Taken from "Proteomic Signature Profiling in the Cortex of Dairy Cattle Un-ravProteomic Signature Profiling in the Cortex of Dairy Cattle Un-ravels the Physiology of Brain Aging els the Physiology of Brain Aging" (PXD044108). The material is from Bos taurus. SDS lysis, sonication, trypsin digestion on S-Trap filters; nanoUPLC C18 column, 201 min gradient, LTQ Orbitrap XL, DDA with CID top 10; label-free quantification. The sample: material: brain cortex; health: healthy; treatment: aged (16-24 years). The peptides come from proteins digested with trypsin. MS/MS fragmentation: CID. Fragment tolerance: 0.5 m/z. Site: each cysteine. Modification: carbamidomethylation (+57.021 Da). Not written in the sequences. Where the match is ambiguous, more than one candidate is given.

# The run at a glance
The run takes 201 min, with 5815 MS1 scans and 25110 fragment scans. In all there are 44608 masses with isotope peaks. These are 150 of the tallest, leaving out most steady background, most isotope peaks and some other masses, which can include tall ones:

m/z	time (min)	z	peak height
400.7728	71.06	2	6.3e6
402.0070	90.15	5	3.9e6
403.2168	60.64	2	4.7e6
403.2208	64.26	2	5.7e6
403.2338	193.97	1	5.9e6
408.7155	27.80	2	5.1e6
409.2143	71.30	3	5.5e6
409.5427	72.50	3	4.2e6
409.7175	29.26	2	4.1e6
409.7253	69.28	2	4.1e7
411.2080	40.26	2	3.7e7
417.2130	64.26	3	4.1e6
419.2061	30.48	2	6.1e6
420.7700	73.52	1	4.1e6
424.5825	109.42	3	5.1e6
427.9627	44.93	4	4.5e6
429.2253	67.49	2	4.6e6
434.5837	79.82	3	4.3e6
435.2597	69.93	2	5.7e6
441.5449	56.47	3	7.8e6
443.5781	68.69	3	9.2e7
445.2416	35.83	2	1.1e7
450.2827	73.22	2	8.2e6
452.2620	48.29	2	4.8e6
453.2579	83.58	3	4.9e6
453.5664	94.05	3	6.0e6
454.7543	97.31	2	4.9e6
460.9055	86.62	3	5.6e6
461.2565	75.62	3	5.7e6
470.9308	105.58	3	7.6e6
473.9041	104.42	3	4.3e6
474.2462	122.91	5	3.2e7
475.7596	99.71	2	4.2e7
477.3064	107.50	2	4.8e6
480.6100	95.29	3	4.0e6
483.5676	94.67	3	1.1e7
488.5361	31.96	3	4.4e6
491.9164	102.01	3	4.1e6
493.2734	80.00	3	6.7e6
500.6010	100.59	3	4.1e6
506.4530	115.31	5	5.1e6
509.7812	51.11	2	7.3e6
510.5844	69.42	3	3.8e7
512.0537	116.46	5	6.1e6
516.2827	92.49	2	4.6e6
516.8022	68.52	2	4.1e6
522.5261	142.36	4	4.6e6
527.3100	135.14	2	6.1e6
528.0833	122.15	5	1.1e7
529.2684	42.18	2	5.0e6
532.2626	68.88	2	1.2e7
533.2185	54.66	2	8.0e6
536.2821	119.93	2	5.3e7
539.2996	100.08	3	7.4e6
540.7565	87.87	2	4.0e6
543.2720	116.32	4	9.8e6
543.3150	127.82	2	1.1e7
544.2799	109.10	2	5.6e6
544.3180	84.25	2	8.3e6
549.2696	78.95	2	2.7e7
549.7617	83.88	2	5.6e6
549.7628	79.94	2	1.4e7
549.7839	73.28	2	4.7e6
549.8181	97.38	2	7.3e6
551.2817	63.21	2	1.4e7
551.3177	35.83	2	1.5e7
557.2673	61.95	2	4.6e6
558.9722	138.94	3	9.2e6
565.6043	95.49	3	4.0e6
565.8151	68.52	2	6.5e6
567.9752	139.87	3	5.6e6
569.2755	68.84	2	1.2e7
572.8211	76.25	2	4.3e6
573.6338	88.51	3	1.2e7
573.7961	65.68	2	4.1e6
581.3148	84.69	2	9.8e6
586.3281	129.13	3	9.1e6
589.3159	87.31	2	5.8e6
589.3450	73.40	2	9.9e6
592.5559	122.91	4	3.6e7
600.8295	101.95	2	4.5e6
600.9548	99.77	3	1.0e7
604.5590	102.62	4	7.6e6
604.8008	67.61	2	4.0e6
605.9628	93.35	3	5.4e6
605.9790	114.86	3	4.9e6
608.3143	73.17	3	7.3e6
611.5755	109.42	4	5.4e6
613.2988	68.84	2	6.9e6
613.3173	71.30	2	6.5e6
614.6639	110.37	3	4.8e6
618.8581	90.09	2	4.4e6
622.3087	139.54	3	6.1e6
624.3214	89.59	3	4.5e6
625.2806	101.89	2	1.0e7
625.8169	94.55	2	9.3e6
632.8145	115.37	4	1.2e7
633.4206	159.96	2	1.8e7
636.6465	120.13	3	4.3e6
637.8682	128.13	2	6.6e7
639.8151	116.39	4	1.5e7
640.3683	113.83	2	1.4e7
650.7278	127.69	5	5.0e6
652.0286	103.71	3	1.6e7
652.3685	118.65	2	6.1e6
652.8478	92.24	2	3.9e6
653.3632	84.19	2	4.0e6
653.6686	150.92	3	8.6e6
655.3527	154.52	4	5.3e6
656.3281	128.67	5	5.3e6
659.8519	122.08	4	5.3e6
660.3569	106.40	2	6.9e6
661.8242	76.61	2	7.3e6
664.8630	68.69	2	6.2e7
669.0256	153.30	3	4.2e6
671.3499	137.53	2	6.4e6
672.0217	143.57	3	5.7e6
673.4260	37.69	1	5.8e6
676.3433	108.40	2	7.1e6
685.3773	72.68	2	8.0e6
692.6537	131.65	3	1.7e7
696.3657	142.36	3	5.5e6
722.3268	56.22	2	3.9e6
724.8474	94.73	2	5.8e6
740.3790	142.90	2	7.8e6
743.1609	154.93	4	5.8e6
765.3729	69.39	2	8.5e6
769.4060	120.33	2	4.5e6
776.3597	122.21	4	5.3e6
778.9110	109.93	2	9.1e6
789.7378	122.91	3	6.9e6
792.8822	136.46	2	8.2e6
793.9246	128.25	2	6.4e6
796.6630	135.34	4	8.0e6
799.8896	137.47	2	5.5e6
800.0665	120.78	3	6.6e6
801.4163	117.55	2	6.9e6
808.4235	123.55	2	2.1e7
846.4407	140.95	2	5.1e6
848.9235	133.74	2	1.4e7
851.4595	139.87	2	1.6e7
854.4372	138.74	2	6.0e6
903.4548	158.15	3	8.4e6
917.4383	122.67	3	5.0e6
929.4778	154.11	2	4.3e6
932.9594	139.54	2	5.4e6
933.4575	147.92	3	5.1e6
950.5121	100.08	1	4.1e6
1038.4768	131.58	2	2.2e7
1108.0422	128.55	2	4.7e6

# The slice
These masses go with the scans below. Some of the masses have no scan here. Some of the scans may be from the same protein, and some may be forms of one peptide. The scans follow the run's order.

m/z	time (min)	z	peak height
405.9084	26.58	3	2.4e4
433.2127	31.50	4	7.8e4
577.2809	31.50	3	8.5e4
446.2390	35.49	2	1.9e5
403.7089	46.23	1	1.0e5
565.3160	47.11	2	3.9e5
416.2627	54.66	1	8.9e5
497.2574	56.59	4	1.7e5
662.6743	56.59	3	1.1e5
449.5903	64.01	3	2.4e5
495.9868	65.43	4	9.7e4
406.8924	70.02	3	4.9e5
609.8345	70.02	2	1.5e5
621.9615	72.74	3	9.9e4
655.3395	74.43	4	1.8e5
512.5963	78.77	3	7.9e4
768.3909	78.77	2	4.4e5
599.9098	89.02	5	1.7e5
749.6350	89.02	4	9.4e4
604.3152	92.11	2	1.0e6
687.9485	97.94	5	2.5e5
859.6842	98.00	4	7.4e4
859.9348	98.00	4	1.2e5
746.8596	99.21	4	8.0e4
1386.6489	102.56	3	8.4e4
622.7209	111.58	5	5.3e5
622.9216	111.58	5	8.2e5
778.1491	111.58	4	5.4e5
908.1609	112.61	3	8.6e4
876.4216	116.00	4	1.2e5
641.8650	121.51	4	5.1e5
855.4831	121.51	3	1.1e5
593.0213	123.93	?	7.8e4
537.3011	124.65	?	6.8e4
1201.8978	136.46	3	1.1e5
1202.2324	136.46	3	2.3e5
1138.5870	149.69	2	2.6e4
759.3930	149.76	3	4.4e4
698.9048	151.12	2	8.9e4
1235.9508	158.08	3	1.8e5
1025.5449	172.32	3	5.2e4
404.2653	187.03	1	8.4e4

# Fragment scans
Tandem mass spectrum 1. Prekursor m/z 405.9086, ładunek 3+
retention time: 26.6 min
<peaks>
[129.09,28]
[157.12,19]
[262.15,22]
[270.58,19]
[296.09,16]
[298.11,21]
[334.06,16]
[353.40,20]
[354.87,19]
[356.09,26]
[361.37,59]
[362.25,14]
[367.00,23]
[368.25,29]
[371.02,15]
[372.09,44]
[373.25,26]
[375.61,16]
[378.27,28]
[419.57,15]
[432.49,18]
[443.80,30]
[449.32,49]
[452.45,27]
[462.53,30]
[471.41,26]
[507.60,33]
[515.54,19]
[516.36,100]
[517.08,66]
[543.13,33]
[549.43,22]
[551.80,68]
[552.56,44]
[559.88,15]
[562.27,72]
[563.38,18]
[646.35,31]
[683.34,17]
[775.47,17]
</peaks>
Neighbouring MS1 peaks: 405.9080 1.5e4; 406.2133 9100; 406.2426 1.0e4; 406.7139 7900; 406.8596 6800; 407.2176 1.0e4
Best candidate: IAKKEPSTVSR - confident, 99%
Source protein: Microtubule-associated protein (MAP2, F1MEW3)
Peak identities:
y2	262.15
y3	361.37
y4	462.53
y5	549.43
y6	646.35
y7	775.47
y8^2+	452.45
y9^2+	516.36
y10^2+	551.80
b8-H2O^2+	419.57
y3 13C	362.25

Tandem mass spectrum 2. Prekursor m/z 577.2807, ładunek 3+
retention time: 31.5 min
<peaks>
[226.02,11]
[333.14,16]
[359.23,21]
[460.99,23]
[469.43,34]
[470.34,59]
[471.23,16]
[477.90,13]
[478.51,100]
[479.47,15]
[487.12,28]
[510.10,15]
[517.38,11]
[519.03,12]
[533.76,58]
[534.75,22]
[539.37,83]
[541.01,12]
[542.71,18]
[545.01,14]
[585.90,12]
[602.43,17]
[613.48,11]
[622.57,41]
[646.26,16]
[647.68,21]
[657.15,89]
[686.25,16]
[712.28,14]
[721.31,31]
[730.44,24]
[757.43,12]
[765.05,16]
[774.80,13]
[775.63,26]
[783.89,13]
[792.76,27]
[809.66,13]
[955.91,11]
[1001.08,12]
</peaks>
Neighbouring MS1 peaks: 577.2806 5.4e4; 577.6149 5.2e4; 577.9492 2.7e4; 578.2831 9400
Best candidate: DSSKVEEPQKDQPDK - confident, 99%
Source protein: Microtubule-associated protein (MAP2, F1MEW3)
Peak identities:
y3	359.23
y4	487.12
y5	602.43
y6	730.44
y8^2+	478.51
y9^2+	542.71
y11^2+	657.15
y12^2+	721.31
y13^3+	510.10
y14^3+	539.37
b5	517.38
b6	646.26
b11^2+	622.57
b12^2+	686.25
b14^2+	792.76
b11-H2O^2+	613.48
y8-H2O^2+ or y4-H2O	469.43

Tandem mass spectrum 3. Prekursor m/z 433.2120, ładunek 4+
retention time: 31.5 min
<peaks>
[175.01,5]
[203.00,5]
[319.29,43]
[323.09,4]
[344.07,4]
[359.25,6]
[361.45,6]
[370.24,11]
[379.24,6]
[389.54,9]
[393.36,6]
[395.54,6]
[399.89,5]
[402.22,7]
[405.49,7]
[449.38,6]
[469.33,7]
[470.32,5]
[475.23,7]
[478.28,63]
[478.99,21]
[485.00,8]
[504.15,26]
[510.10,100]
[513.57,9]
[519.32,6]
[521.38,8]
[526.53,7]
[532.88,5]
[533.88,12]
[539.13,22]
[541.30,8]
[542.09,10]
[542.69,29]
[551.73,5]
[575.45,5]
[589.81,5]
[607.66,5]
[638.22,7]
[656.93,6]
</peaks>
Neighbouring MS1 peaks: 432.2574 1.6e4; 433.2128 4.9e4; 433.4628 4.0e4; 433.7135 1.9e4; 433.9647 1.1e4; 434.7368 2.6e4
The same neutral mass as scan 2, at another charge and at about the same time. Shared peaks include that scan's y3, y8^2+, y9^2+, y11^2+, y13^3+ and y14^3+.
Best candidate: DSSKVEEPQKDQPDK - confident, 98%
Source protein: Microtubule-associated protein (MAP2, F1MEW3)
Peak identities:
y3	359.25
y8^2+	478.28
y8^3+	319.29
y9^2+	542.69
y11^2+	656.93
y13^3+	510.10
y14^3+	539.13
b2	203.00
y9-H2O^2+	533.88
y13-H2O^3+	504.15
a2	175.01

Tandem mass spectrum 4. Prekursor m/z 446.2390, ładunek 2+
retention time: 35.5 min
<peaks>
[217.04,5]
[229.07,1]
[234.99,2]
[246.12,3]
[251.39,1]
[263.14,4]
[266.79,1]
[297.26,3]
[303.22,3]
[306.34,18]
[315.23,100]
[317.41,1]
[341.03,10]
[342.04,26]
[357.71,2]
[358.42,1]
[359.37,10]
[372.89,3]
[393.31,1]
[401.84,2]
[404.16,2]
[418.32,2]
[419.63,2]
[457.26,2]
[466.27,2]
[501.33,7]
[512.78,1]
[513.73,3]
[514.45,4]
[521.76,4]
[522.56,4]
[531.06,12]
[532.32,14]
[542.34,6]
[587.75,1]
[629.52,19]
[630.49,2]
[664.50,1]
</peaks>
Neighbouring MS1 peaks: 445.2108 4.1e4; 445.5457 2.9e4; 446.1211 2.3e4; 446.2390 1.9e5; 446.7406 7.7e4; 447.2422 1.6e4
Best candidate: FDPQTKR - confident, 99%
Source protein: Interstitial collagenase (MMP1, P28053)
Peak identities:
y2	303.22
y4	532.32
y5	629.52
y5^2+	315.23
y6^2+	372.89
b2	263.14
b6^2+	359.37
y4-H2O	514.45
y5-H2O^2+	306.34
b3-H2O	342.04
a2	234.99
y5 13C	630.49

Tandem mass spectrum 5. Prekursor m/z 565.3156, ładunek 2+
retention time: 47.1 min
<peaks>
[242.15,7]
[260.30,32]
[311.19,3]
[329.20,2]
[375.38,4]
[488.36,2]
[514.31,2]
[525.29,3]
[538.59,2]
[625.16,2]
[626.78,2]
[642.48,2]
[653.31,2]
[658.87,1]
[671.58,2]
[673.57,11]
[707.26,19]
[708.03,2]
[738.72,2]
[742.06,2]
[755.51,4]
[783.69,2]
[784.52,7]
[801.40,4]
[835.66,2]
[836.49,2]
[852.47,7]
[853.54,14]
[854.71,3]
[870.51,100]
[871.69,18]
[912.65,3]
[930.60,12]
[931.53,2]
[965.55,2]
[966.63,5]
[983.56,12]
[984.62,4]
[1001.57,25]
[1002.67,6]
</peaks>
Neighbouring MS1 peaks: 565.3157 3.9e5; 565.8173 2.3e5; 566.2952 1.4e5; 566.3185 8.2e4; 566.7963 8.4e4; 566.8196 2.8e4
Best candidate: KAEQGQLDIK - confident, 99%
Source protein: Microtubule-associated protein (MAP2, F1MEW3)
Peak identities:
y2	260.30
y3	375.38
y4	488.36
y6	673.57
y7	801.40
y8	930.60
y9	1001.57
b5	514.31
b6	642.48
b7	755.51
b8	870.51
b9	983.56
y7-NH3	784.52
y8-H2O	912.65
b3-H2O	311.19
b8-H2O	852.47
b8-NH3	853.54
b9-H2O	965.55
b9-NH3	966.63
b8-NH3 13C	854.71
b8 13C	871.69
y8 13C	931.53
y9 13C	1002.67

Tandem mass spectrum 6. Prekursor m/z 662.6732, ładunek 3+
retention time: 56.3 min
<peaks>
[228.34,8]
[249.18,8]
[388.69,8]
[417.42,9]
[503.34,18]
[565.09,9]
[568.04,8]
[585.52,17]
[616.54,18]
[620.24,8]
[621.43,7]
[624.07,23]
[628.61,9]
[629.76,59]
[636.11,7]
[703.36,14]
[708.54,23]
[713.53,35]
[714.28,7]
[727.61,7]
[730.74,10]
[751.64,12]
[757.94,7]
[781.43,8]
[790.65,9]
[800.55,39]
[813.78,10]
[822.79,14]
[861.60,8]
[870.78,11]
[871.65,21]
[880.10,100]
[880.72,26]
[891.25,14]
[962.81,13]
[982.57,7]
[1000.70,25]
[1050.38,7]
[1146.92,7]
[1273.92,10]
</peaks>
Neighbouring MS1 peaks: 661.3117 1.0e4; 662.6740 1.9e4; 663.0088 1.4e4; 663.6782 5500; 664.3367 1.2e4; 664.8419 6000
Best candidate: VKDEVSAEKEASPPISGDK - confident, 99%
Source protein: Microtubule-associated protein (MAP2, F1MEW3)
Peak identities:
y6	616.54
y7	713.53
y8	800.55
y9	871.65
y10	1000.70
y11^2+	565.09
y12^2+	629.76
y14^2+	708.54
y15^2+	757.94
y16^2+	822.79
y17^2+	880.10
b2	228.34
b12	1273.92
y10-H2O	982.57
y16-H2O^2+	813.78
b12-H2O^2+	628.61

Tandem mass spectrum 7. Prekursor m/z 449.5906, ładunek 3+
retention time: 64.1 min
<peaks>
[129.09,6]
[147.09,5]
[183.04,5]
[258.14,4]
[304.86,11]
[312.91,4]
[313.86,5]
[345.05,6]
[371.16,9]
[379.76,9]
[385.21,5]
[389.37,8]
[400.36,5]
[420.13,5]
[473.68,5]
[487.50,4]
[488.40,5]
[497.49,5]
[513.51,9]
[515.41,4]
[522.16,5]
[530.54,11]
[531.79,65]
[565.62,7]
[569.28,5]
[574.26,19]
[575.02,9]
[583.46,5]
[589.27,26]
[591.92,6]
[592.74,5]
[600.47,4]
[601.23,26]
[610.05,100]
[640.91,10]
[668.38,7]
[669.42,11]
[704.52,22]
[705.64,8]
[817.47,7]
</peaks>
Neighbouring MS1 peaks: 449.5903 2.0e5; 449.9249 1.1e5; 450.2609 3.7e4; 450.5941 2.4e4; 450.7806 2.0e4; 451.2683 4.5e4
Best candidate: KASDKLDTVLEK - confident, 99%
Source protein: Microtubule-associated protein (MAP2, F1MEW3)
Peak identities:
y1	147.09
y3	389.37
y4	488.40
y5	589.27
y6	704.52
y7	817.47
y8^2+	473.68
y10^2+	574.26
y11^2+	610.05
b5	530.54
b7^2+	379.76
b4-NH3	385.21
b5-NH3	513.51
b11^2+ or y11-H2O^2+	601.23
y6 13C	705.64

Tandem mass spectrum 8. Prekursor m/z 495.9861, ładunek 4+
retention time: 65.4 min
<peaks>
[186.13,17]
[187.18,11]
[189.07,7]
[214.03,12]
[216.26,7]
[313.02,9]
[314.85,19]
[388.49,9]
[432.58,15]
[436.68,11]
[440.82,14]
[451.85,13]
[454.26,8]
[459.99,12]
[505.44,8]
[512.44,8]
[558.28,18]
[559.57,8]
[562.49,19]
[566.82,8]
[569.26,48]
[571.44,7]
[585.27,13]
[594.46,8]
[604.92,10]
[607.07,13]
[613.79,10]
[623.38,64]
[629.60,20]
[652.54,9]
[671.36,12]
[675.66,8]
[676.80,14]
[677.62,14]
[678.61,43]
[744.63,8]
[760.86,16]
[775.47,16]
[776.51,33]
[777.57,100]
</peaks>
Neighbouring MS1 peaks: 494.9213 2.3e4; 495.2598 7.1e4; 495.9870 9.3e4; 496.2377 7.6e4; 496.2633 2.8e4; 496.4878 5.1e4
Best candidate: unknown

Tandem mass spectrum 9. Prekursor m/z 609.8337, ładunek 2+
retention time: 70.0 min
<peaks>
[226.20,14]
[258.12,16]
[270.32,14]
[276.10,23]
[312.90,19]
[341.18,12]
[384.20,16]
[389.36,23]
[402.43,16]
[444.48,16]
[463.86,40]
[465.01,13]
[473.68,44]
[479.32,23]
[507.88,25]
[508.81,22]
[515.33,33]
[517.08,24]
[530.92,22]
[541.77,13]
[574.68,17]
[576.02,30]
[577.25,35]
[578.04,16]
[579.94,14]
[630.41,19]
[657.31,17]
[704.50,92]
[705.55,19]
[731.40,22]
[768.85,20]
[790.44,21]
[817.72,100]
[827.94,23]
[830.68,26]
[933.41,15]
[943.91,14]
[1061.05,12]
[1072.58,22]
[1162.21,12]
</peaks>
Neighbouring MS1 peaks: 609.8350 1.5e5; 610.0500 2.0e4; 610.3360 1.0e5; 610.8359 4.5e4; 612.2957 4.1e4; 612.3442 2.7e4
Compared with scan 7, this peptide measures about 128.10 Da lighter. Recurring here: scan 7's y3, y6, y7, y8^2+ and y10^2+. Shifted by that mass: scan 7's b5 to 402.43 (b4 here).
Best candidate: ASDKLDTVLEK - confident, 99%
Source protein: Microtubule-associated protein (MAP2, F1MEW3)
Peak identities:
y2	276.10
y3	389.36
y6	704.50
y7	817.72
y8^2+	473.68
y9^2+	530.92
y10^2+	574.68
b4	402.43
b5	515.33
b6	630.41
b7	731.40
b10	1072.58
b4-H2O	384.20
y6 13C	705.55

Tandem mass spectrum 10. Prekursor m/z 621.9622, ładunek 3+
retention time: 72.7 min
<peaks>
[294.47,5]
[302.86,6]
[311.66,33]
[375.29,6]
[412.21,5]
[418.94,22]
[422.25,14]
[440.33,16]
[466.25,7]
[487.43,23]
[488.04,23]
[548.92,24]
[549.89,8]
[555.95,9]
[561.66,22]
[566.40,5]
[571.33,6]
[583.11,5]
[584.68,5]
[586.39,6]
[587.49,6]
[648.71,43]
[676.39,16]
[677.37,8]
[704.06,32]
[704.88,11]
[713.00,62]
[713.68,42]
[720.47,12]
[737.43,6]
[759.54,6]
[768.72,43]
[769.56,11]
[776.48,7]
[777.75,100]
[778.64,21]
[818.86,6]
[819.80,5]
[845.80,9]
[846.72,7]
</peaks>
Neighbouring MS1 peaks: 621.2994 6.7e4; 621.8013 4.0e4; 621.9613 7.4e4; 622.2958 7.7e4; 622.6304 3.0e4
Best candidate: [Gln->pyro-Glu]-QAKEEAQMEVDQYRR - confident, 99%
Source protein: V-type proton ATPase subunit G 2 (ATP6V1G2, Q0VCV6)
Peak identities:
y6^2+	418.94
y8^2+	548.92
y10^2+	648.71
y11^2+	713.00
y12^2+	777.75
y13^3+	561.66
b4	440.33
b7	768.72
b14^2+	845.80
b3-NH3	294.47
b7 13C	769.56

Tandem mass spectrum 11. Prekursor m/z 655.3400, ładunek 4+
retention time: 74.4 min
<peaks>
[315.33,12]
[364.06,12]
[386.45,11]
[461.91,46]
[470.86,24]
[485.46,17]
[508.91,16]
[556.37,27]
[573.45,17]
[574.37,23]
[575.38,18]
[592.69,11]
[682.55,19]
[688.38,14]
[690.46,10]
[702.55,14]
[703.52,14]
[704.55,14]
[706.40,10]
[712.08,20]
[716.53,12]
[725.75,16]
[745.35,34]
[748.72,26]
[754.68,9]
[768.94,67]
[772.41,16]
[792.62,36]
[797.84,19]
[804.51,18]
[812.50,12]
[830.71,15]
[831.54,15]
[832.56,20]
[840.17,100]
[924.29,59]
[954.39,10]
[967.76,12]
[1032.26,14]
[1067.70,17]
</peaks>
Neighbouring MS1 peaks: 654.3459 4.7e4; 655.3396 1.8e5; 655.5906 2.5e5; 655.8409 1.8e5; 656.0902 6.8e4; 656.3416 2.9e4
Best candidate: VEEPQKDQPDKIAEAPASEAVAAPK - confident, 99%
Source protein: Microtubule-associated protein (MAP2, F1MEW3)
Peak identities:
y3	315.33
y4	386.45
y5	485.46
y6	556.37
y8	772.41
y10^2+	470.86
y22^3+	754.68
b12^2+	704.55
b14^2+	804.51
b15^2+	840.17
b17^2+	924.29
b18^2+	967.76
b19^2+	1032.26
b20^2+	1067.70
b21^3+	745.35
b22^3+	768.94
b23^3+	792.62
b8 or y19^2+	954.39

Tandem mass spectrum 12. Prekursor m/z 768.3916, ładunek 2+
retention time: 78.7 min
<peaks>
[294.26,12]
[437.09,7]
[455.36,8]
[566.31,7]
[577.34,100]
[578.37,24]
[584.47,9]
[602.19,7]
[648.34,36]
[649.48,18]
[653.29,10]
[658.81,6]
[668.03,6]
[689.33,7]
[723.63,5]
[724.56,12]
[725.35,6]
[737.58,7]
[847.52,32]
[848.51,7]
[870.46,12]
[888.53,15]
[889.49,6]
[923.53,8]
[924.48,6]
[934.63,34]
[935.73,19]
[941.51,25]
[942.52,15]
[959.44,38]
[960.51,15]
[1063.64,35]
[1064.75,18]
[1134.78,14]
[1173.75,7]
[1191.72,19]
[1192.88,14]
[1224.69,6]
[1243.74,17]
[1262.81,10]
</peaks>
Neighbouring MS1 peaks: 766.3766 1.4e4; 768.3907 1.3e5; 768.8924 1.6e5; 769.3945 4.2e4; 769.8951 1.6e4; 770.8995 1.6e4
Best candidate: TTAAGAESAQAPSVFK - confident, 99%
Source protein: Microtubule-associated protein (MAP2, F1MEW3)
Peak identities:
y2	294.26
y5	577.34
y6	648.34
y8	847.52
y9	934.63
y10	1063.64
y11	1134.78
y12	1191.72
y13	1262.81
b8	689.33
b10	888.53
b11	959.44
y12-H2O	1173.75
b6-H2O	455.36
b7-H2O	584.47
b10-H2O	870.46
b11-H2O	941.51
b14-H2O	1224.69
y5 13C	578.37
y6 13C	649.48
y8 13C	848.51
b10 13C	889.49
y9 13C	935.73
b11 13C	960.51
y10 13C	1064.75
y12 13C	1192.88

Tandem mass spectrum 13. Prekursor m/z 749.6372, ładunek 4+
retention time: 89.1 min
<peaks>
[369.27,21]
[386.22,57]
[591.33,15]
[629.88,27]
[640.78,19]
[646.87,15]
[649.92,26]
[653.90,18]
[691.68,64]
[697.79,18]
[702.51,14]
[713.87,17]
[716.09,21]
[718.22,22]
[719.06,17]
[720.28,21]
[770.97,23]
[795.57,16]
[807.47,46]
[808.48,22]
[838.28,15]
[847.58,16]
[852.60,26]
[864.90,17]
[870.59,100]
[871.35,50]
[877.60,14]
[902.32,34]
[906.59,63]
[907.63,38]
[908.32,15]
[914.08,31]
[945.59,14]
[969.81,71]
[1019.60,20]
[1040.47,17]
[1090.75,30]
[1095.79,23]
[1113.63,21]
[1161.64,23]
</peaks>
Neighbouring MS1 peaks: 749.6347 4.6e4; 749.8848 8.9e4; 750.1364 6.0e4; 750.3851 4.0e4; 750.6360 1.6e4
Best candidate: EKEPETESKPGEDLKHAALVSELETTK - confident, 99%
Source protein: Microtubule-associated protein (MAP2, F1MEW3)
Peak identities:
y5	591.33
y6	720.28
y7	807.47
y8	906.59
y9	1019.60
y10	1090.75
y11	1161.64
y12^2+	649.92
y13^2+	713.87
y18^2+	969.81
y18^3+	646.87
y23^3+	838.28
y24^3+	870.59
b19^3+	697.79
b3-H2O	369.27
b9-H2O	1040.47
y7 13C	808.48
y8 13C	907.63

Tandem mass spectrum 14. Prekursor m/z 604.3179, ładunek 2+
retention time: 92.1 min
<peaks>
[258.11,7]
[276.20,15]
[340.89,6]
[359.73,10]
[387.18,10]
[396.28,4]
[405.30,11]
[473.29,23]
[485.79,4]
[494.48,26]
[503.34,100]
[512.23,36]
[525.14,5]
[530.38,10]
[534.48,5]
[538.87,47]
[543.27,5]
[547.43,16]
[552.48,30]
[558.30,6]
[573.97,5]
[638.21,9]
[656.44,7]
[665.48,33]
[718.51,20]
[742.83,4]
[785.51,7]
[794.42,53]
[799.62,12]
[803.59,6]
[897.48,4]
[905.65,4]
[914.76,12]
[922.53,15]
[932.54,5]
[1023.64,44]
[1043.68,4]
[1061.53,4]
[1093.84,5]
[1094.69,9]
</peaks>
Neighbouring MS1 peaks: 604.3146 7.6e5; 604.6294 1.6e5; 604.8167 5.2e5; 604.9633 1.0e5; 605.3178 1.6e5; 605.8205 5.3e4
Best candidate: IATQELFEEK - confident, 99%
Source protein: Microtubule-associated protein (MAP2, F1MEW3)
Peak identities:
y2	276.20
y3	405.30
y4	552.48
y5	665.48
y6	794.42
y7	922.53
y8	1023.64
y8^2+	512.23
y9	1094.69
b5	543.27
b6	656.44
b7	803.59
b8	932.54
b9	1061.53
y4-H2O	534.48
y7-NH3	905.65
y8-H2O^2+	503.34
y9-H2O^2+	538.87
b4-H2O	396.28
b7-H2O	785.51
b9-H2O	1043.68

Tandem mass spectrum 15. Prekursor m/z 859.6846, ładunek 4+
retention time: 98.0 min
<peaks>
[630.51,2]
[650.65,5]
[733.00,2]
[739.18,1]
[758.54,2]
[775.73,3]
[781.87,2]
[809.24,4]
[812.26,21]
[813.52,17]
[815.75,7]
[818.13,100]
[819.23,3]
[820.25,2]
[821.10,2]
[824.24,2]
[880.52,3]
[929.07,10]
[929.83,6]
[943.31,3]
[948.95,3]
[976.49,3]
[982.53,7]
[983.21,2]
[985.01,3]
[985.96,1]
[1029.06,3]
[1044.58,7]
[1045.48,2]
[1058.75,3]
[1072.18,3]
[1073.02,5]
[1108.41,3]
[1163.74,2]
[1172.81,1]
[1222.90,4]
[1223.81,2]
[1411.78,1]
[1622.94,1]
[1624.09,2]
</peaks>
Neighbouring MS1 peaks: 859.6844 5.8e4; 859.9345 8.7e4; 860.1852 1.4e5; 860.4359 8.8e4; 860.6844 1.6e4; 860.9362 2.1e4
Best candidate: APHWTSAQLTEASAQPHPPEIKDQGGAGEGLVR - probable, 90%
Source protein: Microtubule-associated protein (MAP2, F1MEW3)
Peak identities:
y9	815.75
y11	1058.75
y13^2+	650.65
y16^2+	812.26
y18^2+	929.07
y21^2+	1072.18
y28^3+	948.95
y29^3+	982.53
y30^3+	1044.58

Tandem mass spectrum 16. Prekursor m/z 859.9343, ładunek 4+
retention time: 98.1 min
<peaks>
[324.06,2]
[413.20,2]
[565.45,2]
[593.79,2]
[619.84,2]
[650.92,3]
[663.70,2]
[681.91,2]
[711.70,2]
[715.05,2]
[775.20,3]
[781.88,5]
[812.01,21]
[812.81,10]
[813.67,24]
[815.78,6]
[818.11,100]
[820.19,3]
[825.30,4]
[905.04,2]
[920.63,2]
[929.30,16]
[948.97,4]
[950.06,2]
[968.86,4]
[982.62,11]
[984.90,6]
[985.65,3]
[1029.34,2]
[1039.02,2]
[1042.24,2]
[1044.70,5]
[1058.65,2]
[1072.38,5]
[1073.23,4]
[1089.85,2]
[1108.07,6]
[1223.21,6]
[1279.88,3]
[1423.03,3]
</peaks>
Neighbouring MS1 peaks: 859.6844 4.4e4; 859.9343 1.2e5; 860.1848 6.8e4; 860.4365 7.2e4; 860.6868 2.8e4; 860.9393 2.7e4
Relative to scan 15, this peptide measures about 1.00 Da heavier. The peaks in common include scan 15's y11, y16^2+, y18^2+, y28^3+, y29^3+ and y30^3+.
Best candidate: APHWTSAQLTEASAQ[Deamidated]PHPPEIKDQGGAGEGLVR - possible, 55% or APHWTSAQLTEASAQPHPPEIKDQGGAGEGLVR at M+1 - unlikely, 30% or other - unlikely, 15%
Source protein: Microtubule-associated protein (MAP2, F1MEW3)
Peak identities, assuming the first:
y11	1058.65
y12^2+	593.79
y14^2+	715.05
y16^2+	812.01
y18^2+	929.30
y18^3+	619.84
y20^2+	1029.34
y22^2+	1108.07
y24^2+	1223.21
y25^2+	1279.88
y28^2+	1423.03
y28^3+	948.97
y29^3+	982.62
y30^3+	1044.70

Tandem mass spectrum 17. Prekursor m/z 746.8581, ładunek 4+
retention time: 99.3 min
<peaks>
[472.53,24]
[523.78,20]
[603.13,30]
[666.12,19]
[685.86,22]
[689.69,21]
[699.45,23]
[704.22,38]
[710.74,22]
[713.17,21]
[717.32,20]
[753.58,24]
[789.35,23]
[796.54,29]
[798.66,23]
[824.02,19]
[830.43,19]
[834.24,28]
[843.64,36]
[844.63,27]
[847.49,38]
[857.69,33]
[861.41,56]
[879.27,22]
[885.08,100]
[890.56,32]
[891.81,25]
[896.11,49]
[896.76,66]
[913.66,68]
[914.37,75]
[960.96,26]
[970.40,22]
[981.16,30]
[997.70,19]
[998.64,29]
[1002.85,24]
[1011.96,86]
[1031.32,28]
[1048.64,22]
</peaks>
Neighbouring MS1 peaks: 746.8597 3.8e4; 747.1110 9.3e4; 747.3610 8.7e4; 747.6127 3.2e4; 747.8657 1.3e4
Best candidate: EHAKETEEAGDEVETLGLGVTQEQASAR - probable, 90%
Source protein: Microtubule-associated protein (MAP2, F1MEW3)
Peak identities:
y7	789.35
y8	890.56
y10^2+	523.78
y16^2+	830.43
b16^2+	885.08
b17^2+	913.66
b18^2+	970.40
b19^2+	998.64
b24^3+	861.41
b18-H2O^2+	960.96

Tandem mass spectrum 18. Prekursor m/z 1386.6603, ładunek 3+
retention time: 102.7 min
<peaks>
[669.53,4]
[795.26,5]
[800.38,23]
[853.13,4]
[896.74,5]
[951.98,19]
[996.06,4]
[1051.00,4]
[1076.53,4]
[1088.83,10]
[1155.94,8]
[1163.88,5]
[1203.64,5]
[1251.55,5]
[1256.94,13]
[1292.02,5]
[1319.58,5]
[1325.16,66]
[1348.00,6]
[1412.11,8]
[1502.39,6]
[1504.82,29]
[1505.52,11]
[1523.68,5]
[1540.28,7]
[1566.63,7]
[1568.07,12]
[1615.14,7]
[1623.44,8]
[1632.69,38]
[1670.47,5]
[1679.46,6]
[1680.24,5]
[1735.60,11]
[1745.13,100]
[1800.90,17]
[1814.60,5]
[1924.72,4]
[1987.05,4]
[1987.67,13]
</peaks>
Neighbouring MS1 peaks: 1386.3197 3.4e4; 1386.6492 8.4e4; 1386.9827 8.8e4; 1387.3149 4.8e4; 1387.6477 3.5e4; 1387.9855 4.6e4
Best candidate: ALPEEEPQPSAPAQEAGYSTLAQSHPSDLPEEPSSPQER at M+1 - likely, 80% or ALPEEEPQ[Deamidated]PSAPAQEAGYSTLAQSHPSDLPEEPSSPQER - unlikely, 5% or other - unlikely, 15%
The extra dalton could be deamidation or an isotope peak.
Source protein: Microtubule-associated protein (MAP2, F1MEW3)
Peak identities, assuming the first:
y7	800.38
y10	1155.94
y14	1568.07
y15^2+	853.13
y16^2+	896.74
y23^2+	1256.94
y28^2+	1504.82
y31^2+	1632.69
y31^3+	1088.83
y33^2+	1745.13
y33^3+	1163.88
y37^2+	1987.05
y37^3+	1325.16
b6	669.53
b31^2+	1615.14
b32^2+	1679.46
y25-H2O^2+	1348.00
y26-H2O^2+	1412.11
y31-H2O^2+	1623.44
b32-H2O^2+	1670.47

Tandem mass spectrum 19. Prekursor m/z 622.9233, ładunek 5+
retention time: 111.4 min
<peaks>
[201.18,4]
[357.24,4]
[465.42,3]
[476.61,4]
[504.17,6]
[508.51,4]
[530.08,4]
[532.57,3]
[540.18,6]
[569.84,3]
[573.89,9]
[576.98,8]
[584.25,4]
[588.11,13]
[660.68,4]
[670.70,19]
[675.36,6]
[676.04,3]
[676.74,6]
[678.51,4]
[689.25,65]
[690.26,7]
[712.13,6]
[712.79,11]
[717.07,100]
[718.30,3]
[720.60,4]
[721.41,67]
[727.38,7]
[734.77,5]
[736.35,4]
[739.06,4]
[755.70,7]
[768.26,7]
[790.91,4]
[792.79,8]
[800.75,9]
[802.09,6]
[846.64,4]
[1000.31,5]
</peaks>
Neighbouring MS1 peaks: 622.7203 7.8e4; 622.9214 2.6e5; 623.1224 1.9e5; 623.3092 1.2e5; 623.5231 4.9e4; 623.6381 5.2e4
Best candidate: DIQGTEEEKAPPTLFGHTLGASLEDTKPK at M+1 - likely, 75% or other - unlikely, 25%
Source protein: Microtubule-associated protein (MAP2, F1MEW3), if the peptide is right
Peak identities:
y5	588.11
y6	717.07
y14^2+	727.38
y15^2+	800.75
y19^3+	670.70
b3	357.24
b19^3+	689.25
a2	201.18

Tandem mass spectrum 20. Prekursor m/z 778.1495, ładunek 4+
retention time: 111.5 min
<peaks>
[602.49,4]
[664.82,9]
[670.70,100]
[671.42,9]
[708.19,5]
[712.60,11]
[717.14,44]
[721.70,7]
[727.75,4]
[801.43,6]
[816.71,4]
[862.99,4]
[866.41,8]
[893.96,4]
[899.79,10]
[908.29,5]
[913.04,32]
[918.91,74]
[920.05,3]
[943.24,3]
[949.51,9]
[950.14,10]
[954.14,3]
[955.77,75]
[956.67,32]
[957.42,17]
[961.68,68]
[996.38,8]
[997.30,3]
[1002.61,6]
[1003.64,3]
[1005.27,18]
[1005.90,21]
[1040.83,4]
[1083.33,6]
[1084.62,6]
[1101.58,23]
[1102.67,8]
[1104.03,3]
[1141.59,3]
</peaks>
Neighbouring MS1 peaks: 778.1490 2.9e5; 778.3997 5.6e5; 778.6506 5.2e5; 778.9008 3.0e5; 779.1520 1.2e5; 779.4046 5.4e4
Best candidate: DIQGTEEEKAPPTLFGHTLGASLEDTKPK - probable, 90%
Source protein: Microtubule-associated protein (MAP2, F1MEW3)
Peak identities:
y6	717.14
y19^2+	1005.27
y19^3+	670.70
y20^2+	1040.83
y26^3+	918.91
b10	1101.58
y11-NH3	1141.59
y25^3+ or y17-NH3^2+	899.79
b10 13C	1102.67

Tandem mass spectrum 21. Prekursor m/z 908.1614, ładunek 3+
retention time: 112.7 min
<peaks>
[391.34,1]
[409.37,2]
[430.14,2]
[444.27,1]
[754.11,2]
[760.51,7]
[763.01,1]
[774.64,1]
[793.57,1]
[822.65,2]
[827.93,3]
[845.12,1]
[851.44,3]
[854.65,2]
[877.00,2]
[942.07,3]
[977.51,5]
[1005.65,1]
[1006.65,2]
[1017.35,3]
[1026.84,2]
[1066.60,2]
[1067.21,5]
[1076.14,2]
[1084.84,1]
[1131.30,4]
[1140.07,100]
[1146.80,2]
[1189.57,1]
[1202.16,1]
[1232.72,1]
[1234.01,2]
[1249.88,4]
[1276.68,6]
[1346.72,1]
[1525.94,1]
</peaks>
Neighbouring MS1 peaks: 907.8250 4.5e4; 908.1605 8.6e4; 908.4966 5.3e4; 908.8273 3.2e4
Best candidate: GLSSVPEVAEVEPSKKAEPELDLAVK at M+1 - probable, 90%
Source protein: Microtubule-associated protein (MAP2, F1MEW3)
Peak identities:
y4	430.14
y15^2+	827.93
y18^2+	977.51
y19^2+	1026.84
y21^2+	1140.07
y24^3+	851.44
b5	444.27
y10-H2O	1066.60

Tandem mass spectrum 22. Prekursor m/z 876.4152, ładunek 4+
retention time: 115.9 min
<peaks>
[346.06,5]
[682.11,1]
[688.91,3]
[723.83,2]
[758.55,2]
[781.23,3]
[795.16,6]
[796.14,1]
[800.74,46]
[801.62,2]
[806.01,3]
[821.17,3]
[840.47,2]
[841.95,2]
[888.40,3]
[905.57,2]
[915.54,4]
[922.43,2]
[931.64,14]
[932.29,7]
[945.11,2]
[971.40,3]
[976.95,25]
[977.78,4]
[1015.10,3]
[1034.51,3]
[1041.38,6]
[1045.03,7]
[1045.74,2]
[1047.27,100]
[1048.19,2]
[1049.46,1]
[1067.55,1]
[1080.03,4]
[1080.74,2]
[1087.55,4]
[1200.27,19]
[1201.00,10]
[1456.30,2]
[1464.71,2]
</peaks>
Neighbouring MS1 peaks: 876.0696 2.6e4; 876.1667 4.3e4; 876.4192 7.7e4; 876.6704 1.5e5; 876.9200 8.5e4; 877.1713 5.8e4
Best candidate: YTVPLPSPVQDSENLSGESGSFYEGTDDKARR at M+1 - possible, 50% or YTVPLPSPVQDSENLSGESGSFYEGTDDKAR[Deamidated]R - unlikely, 25% or YTVPLPSPVQ[Deamidated]DSENLSGESGSFYEGTDDKARR - unlikely, 5% or other - unlikely, 20%
Source protein: Microtubule-associated protein (MAP2, F1MEW3), if the peptide is right
Peak identities, assuming the first:
y14^2+	795.16
y16^2+	888.40
y17^2+	931.64
y19^2+	1045.03
y25^3+	915.54
y27^3+	976.95
y30^3+	1080.03
b3-H2O	346.06
y9 or y29^3+	1047.27

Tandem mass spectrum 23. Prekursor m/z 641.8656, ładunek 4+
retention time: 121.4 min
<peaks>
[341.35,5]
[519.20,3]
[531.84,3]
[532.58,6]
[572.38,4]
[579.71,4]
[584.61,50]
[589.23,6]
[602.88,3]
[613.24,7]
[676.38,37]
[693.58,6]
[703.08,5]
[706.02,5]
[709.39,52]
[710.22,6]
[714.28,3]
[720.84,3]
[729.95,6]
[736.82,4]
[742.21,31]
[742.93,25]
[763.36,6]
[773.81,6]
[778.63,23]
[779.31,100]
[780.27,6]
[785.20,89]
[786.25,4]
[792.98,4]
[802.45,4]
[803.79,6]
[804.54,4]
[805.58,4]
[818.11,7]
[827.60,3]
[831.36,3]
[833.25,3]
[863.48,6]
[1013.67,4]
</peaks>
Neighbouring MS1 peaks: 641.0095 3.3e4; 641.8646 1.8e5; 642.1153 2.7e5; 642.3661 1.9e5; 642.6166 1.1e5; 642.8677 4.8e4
Best candidate: IVQVVTAEAVAVLKGEQEKEAQPK - probable, 90%
Source protein: Microtubule-associated protein (MAP2, F1MEW3)
Peak identities:
y15^2+	827.60
y19^2+	1013.67
y19^3+	676.38
y20^3+	709.39
y22^3+	785.20
b3	341.35
y21^3+ or y13^2+	742.21

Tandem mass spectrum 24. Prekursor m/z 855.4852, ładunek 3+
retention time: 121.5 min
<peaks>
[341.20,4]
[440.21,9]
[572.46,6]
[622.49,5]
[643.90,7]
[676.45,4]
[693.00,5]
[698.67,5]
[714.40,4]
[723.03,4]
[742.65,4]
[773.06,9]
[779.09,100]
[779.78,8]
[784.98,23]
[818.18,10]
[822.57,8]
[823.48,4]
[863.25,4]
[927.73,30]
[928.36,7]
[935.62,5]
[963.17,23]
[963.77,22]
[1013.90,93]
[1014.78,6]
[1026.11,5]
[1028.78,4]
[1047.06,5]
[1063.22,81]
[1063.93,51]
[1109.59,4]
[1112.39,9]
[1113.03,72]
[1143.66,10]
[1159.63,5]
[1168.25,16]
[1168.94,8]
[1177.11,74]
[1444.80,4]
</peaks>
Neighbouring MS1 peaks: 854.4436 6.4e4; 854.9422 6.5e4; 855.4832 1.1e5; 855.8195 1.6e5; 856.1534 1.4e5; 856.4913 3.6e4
Same neutral mass as scan 23, at another charge and at about the same time. Recurring here: scan 23's b3, y19^2+, y19^3+ and y22^3+.
Best candidate: IVQVVTAEAVAVLKGEQEKEAQPK - probable, 90%
Source protein: Microtubule-associated protein (MAP2, F1MEW3)
Peak identities:
y10	1143.66
y12^2+	693.00
y13^2+	742.65
y16^2+	863.25
y17^2+	927.73
y18^2+	963.17
y19^2+	1013.90
y19^3+	676.45
y20^2+	1063.22
y21^2+	1113.03
y22^2+	1177.11
y22^3+	784.98
y23^3+	818.18
b3	341.20
b4	440.21
y22-H2O^3+	779.09
b6-H2O	622.49
b8-H2O	822.57

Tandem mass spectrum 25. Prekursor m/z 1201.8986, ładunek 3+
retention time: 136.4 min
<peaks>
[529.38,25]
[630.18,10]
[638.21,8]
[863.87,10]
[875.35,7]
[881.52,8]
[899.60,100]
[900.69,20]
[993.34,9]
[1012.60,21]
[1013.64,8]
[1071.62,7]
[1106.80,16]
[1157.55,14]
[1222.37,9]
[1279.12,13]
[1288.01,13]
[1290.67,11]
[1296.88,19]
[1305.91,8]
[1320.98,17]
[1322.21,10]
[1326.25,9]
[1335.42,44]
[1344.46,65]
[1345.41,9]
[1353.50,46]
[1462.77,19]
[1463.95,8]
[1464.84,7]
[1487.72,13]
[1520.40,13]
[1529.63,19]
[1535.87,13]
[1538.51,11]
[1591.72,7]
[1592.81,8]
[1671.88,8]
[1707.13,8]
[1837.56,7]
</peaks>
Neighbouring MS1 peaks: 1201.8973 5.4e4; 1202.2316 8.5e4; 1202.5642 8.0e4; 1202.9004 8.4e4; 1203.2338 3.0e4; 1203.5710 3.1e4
Best candidate: GHDLSPLASDILTNTSGSMDEGDDYLPATTPAVDK - probable, 90%
Source protein: Microtubule-associated protein (MAP2, F1MEW3)
Peak identities:
y5	529.38
y6	630.18
y9	899.60
y10	1012.60
y12	1290.67
y14	1462.77
y15	1591.72
b10	993.34
b11	1106.80
b13	1320.98
b15	1535.87
b21^2+	1071.62
b23^2+	1157.55
b25^2+	1296.88
b26^2+	1353.50
b29^2+	1487.72
b30^2+	1538.51
b33^2+	1671.88
y9-H2O	881.52
b26-H2O^2+	1344.46
b25-H2O^2+ or b25-NH3^2+	1288.01
b30-H2O^2+ or b30-NH3^2+	1529.63
y9 13C	900.69
y10 13C	1013.64
y14 13C	1463.95
y15 13C	1592.81

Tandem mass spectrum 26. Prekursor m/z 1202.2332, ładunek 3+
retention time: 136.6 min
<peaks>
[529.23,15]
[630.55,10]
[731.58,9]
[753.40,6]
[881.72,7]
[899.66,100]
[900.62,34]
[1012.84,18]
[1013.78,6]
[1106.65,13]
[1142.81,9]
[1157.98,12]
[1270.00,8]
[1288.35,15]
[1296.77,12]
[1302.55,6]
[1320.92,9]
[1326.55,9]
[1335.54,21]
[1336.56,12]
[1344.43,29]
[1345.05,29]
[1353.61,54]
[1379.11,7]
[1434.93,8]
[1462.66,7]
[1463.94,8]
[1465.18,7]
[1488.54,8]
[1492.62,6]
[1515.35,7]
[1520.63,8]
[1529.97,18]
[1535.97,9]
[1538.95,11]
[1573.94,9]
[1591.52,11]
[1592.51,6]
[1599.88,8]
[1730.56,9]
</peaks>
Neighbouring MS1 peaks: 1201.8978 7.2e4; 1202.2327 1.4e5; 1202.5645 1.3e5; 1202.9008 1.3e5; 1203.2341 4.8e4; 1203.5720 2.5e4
Best candidate: GHDLSPLASDILTN[Deamidated]TSGSMDEGDDYLPATTPAVDK - possible, 50% or GHDLSPLASDILTNTSGSMDEGDDYLPATTPAVDK at M+1 - unlikely, 25% or other - unlikely, 25%
The extra dalton could be deamidation or an isotope peak.
Source protein: Microtubule-associated protein (MAP2, F1MEW3), if the peptide is right
Peak identities, assuming the first:
y5	529.23
y6	630.55
y7	731.58
y9	899.66
y10	1012.84
y14	1462.66
b11	1106.65
b13	1320.92
b26^2+	1353.61
b29^2+	1488.54
b30^2+	1538.95
y9-H2O	881.72
y15-H2O	1573.94
b25-H2O^2+	1288.35
b30-H2O^2+	1529.97
b23^2+ or y11-H2O	1157.98
y9 13C	900.62
y10 13C	1013.78

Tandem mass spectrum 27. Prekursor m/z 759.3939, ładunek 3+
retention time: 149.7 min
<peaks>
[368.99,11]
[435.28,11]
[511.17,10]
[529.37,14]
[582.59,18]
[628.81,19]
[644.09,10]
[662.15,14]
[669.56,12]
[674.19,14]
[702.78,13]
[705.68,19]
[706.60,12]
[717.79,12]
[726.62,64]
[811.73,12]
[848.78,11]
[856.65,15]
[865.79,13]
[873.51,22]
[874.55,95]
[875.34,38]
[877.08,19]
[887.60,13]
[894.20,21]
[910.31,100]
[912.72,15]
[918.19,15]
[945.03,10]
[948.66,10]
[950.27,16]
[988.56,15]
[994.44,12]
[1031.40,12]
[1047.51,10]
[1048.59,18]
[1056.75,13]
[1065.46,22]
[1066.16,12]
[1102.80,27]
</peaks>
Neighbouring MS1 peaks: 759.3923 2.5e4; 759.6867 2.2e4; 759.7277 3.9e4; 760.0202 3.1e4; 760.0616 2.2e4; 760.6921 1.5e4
Best candidate: ATDAVAPQLSLANCFEVLSAAK - probable, 90%
Source protein: Kelch repeat and BTB domain containing 11 (KBTBD11, E1BF13)
Peak identities:
y12^2+	662.15
y13^2+	705.68
y16^2+	874.55
y17^2+	910.31
b6	529.37
b19^2+	994.44
b21^2+	1065.46
b6-H2O	511.17
b21-H2O^2+	1056.75

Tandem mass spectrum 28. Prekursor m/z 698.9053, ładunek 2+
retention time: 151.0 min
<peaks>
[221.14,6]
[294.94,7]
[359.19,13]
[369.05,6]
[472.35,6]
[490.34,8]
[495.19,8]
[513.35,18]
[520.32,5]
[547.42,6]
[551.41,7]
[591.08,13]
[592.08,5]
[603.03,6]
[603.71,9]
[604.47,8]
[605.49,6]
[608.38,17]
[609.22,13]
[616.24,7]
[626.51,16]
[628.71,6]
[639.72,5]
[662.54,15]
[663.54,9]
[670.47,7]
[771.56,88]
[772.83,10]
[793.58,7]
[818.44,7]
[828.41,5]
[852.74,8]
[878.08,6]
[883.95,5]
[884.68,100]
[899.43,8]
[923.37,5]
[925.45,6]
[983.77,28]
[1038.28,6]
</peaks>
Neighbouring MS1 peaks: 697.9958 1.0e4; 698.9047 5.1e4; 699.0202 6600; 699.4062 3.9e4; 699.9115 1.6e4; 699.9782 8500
Best candidate: TLAQVLAPLMSPR - confident, 98%
Source protein: Sepiapterin reductase (SPR, Q17QK8)
Peak identities:
y3	359.19
y4	490.34
y5	603.71
y7	771.56
y8	884.68
y9	983.77
b5	513.35
b6	626.51
y4-H2O	472.35
b6-H2O	608.38

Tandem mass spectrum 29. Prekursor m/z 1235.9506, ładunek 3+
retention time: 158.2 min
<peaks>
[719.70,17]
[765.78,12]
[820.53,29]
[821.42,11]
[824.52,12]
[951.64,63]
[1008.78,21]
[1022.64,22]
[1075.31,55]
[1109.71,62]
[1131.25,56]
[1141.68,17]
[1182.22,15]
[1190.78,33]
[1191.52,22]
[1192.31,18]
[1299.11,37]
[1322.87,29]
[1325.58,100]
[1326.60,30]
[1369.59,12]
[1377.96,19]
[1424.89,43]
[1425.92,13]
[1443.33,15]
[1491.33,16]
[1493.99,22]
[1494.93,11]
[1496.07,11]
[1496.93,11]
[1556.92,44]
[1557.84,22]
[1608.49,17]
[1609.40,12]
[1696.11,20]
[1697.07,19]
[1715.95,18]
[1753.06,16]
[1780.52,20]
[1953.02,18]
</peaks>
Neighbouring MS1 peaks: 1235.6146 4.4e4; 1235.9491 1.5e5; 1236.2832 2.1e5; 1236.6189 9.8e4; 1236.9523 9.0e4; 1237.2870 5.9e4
Best candidate: GQEPPTDILKQ[Deamidated]DSFPVSLEQAVTDSAMTTQTLEK - possible, 40% or GQEPPTDILKQDSFPVSLEQ[Deamidated]AVTDSAMTTQTLEK - unlikely, 25% or GQEPPTDILKQDSFPVSLEQAVTDSAMTTQTLEK at M+1 - unlikely, 15% or GQ[Deamidated]EPPTDILKQDSFPVSLEQAVTDSAMTTQTLEK - unlikely, 5%
Source protein: Microtubule-associated protein (MAP2, F1MEW3)
Peak identities, assuming the first:
y6	719.70
y7	820.53
y9	1022.64
y10	1109.71
y12	1325.58
y13	1424.89
y16	1753.06
y18	1953.02
y20^2+	1075.31
y27^2+	1491.33
b21^2+	1141.68
b22^2+	1191.52
b24^2+	1299.11
b32^2+	1715.95
b33^2+	1780.52
b11-H2O	1190.78
b22-H2O^2+	1182.22
y8 or b9	951.64
y7 13C	821.42
y12 13C	1326.60
y13 13C	1425.92

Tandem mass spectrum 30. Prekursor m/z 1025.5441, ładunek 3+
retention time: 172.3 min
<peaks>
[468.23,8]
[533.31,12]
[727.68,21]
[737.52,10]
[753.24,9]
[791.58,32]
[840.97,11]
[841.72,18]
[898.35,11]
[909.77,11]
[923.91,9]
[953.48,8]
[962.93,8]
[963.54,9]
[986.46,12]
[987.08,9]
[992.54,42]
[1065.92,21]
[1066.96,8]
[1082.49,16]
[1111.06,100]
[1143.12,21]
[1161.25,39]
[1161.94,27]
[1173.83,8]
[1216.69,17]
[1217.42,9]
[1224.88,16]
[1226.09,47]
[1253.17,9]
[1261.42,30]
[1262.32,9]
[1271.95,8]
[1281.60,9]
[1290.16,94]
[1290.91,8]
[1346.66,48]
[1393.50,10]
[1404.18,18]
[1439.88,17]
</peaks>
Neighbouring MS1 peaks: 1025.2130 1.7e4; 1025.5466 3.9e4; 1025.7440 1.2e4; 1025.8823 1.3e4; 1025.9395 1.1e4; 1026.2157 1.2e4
Best candidate: VPADLGAETGLQQ[Deamidated]LVGALCDLPRPEGLQR - possible, 40% or VPADLGAETGLQ[Deamidated]QLVGALCDLPRPEGLQR - unlikely, 30% or VPADLGAETGLQQLVGALCDLPRPEGLQ[Deamidated]R - unlikely, 20%
The peaks do not settle the modification site.
Source protein: Sepiapterin reductase (SPR, Q17QK8)
Peak identities, assuming the first:
y9^2+	533.31
y12^2+	727.68
y14^2+	791.58
y15^2+	840.97
y19^2+	1082.49
y21^2+	1161.25
y22^2+	1226.09
y23^2+	1261.42
y24^2+	1290.16
y25^2+	1346.66
y25^3+	898.35
y26^2+	1404.18
y27^2+	1439.88
y28^3+	992.54
b8	753.24
b13	1281.60
y20^2+ or b22^2+	1111.06

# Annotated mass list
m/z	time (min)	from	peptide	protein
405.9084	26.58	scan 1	IAKKEPSTVSR	MAP2
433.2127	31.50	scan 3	DSSKVEEPQKDQPDK	MAP2
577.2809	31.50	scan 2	DSSKVEEPQKDQPDK	MAP2
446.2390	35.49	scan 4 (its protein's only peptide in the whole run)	FDPQTKR	MMP1 (rests on one peptide)
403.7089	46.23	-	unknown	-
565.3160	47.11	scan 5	KAEQGQLDIK	MAP2
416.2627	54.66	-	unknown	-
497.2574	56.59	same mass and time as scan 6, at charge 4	VKDEVSAEKEASPPISGDK	MAP2
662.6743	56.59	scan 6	VKDEVSAEKEASPPISGDK	MAP2
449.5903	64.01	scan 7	KASDKLDTVLEK	MAP2
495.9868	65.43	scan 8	unknown	-
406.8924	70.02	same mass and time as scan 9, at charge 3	ASDKLDTVLEK	MAP2
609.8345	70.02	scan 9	ASDKLDTVLEK	MAP2
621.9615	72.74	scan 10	[Gln->pyro-Glu]-QAKEEAQMEVDQYRR	ATP6V1G2
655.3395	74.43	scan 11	VEEPQKDQPDKIAEAPASEAVAAPK	MAP2
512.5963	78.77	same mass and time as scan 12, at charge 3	TTAAGAESAQAPSVFK	MAP2
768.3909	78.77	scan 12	TTAAGAESAQAPSVFK	MAP2
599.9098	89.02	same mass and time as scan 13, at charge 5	EKEPETESKPGEDLKHAALVSELETTK	MAP2
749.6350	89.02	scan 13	EKEPETESKPGEDLKHAALVSELETTK	MAP2
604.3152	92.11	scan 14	IATQELFEEK	MAP2
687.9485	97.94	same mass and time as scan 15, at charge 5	APHWTSAQLTEASAQPHPPEIKDQGGAGEGLVR	MAP2
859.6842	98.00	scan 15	APHWTSAQLTEASAQPHPPEIKDQGGAGEGLVR	MAP2
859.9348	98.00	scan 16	APHWTSAQLTEASAQ[Deamidated]PHPPEIKDQGGAGEGLVR (modification uncertain)	MAP2
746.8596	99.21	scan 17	EHAKETEEAGDEVETLGLGVTQEQASAR	MAP2
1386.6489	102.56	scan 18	ALPEEEPQPSAPAQEAGYSTLAQSHPSDLPEEPSSPQER at M+1 (uncertain)	MAP2
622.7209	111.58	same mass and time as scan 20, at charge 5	DIQGTEEEKAPPTLFGHTLGASLEDTKPK	MAP2
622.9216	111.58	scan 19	DIQGTEEEKAPPTLFGHTLGASLEDTKPK at M+1 (uncertain)	MAP2, if the peptide is right
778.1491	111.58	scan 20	DIQGTEEEKAPPTLFGHTLGASLEDTKPK	MAP2
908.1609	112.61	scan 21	GLSSVPEVAEVEPSKKAEPELDLAVK at M+1	MAP2
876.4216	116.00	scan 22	YTVPLPSPVQDSENLSGESGSFYEGTDDKARR at M+1 (only a guess)	MAP2, if the peptide is right
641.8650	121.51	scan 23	IVQVVTAEAVAVLKGEQEKEAQPK	MAP2
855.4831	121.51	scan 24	IVQVVTAEAVAVLKGEQEKEAQPK	MAP2
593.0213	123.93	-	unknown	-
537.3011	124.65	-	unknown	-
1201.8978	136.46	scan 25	GHDLSPLASDILTNTSGSMDEGDDYLPATTPAVDK	MAP2
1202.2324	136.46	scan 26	GHDLSPLASDILTN[Deamidated]TSGSMDEGDDYLPATTPAVDK (only a guess)	MAP2, if the peptide is right
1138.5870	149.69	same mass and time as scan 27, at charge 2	ATDAVAPQLSLANCFEVLSAAK	KBTBD11
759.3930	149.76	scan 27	ATDAVAPQLSLANCFEVLSAAK	KBTBD11
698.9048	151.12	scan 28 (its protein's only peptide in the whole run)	TLAQVLAPLMSPR	SPR (rests on one peptide)
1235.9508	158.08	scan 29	GQEPPTDILKQ[Deamidated]DSFPVSLEQAVTDSAMTTQTLEK (modification uncertain)	MAP2
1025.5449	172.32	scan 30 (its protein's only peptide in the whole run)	VPADLGAETGLQQ[Deamidated]LVGALCDLPRPEGLQR (site uncertain)	SPR (rests on one peptide)
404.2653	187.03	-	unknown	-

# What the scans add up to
- Scans 1, 2, 3, 5, 6, 7, 9, 11, 12, 13, 14, 15, 16, 17, 18, 20, 21, 23, 24, 25 and 29: 18 peptides of Microtubule-associated protein (MAP2, F1MEW3). These scans cover residues 11-43, 94-117, 344-370, 377-405, 529-557, 653-686, 698-707, 787-825, 888-922, 1093-1111, 1123-1134, 1143-1170, 1189-1224, 1620-1630 and 1681-1696 of its 2001 residues. Scans 19, 22 and 26 may belong here too.
- Scans 28 and 30: 2 peptides of Sepiapterin reductase (SPR, Q17QK8). These scans cover residues 28-40 and 72-100 of its 267 residues.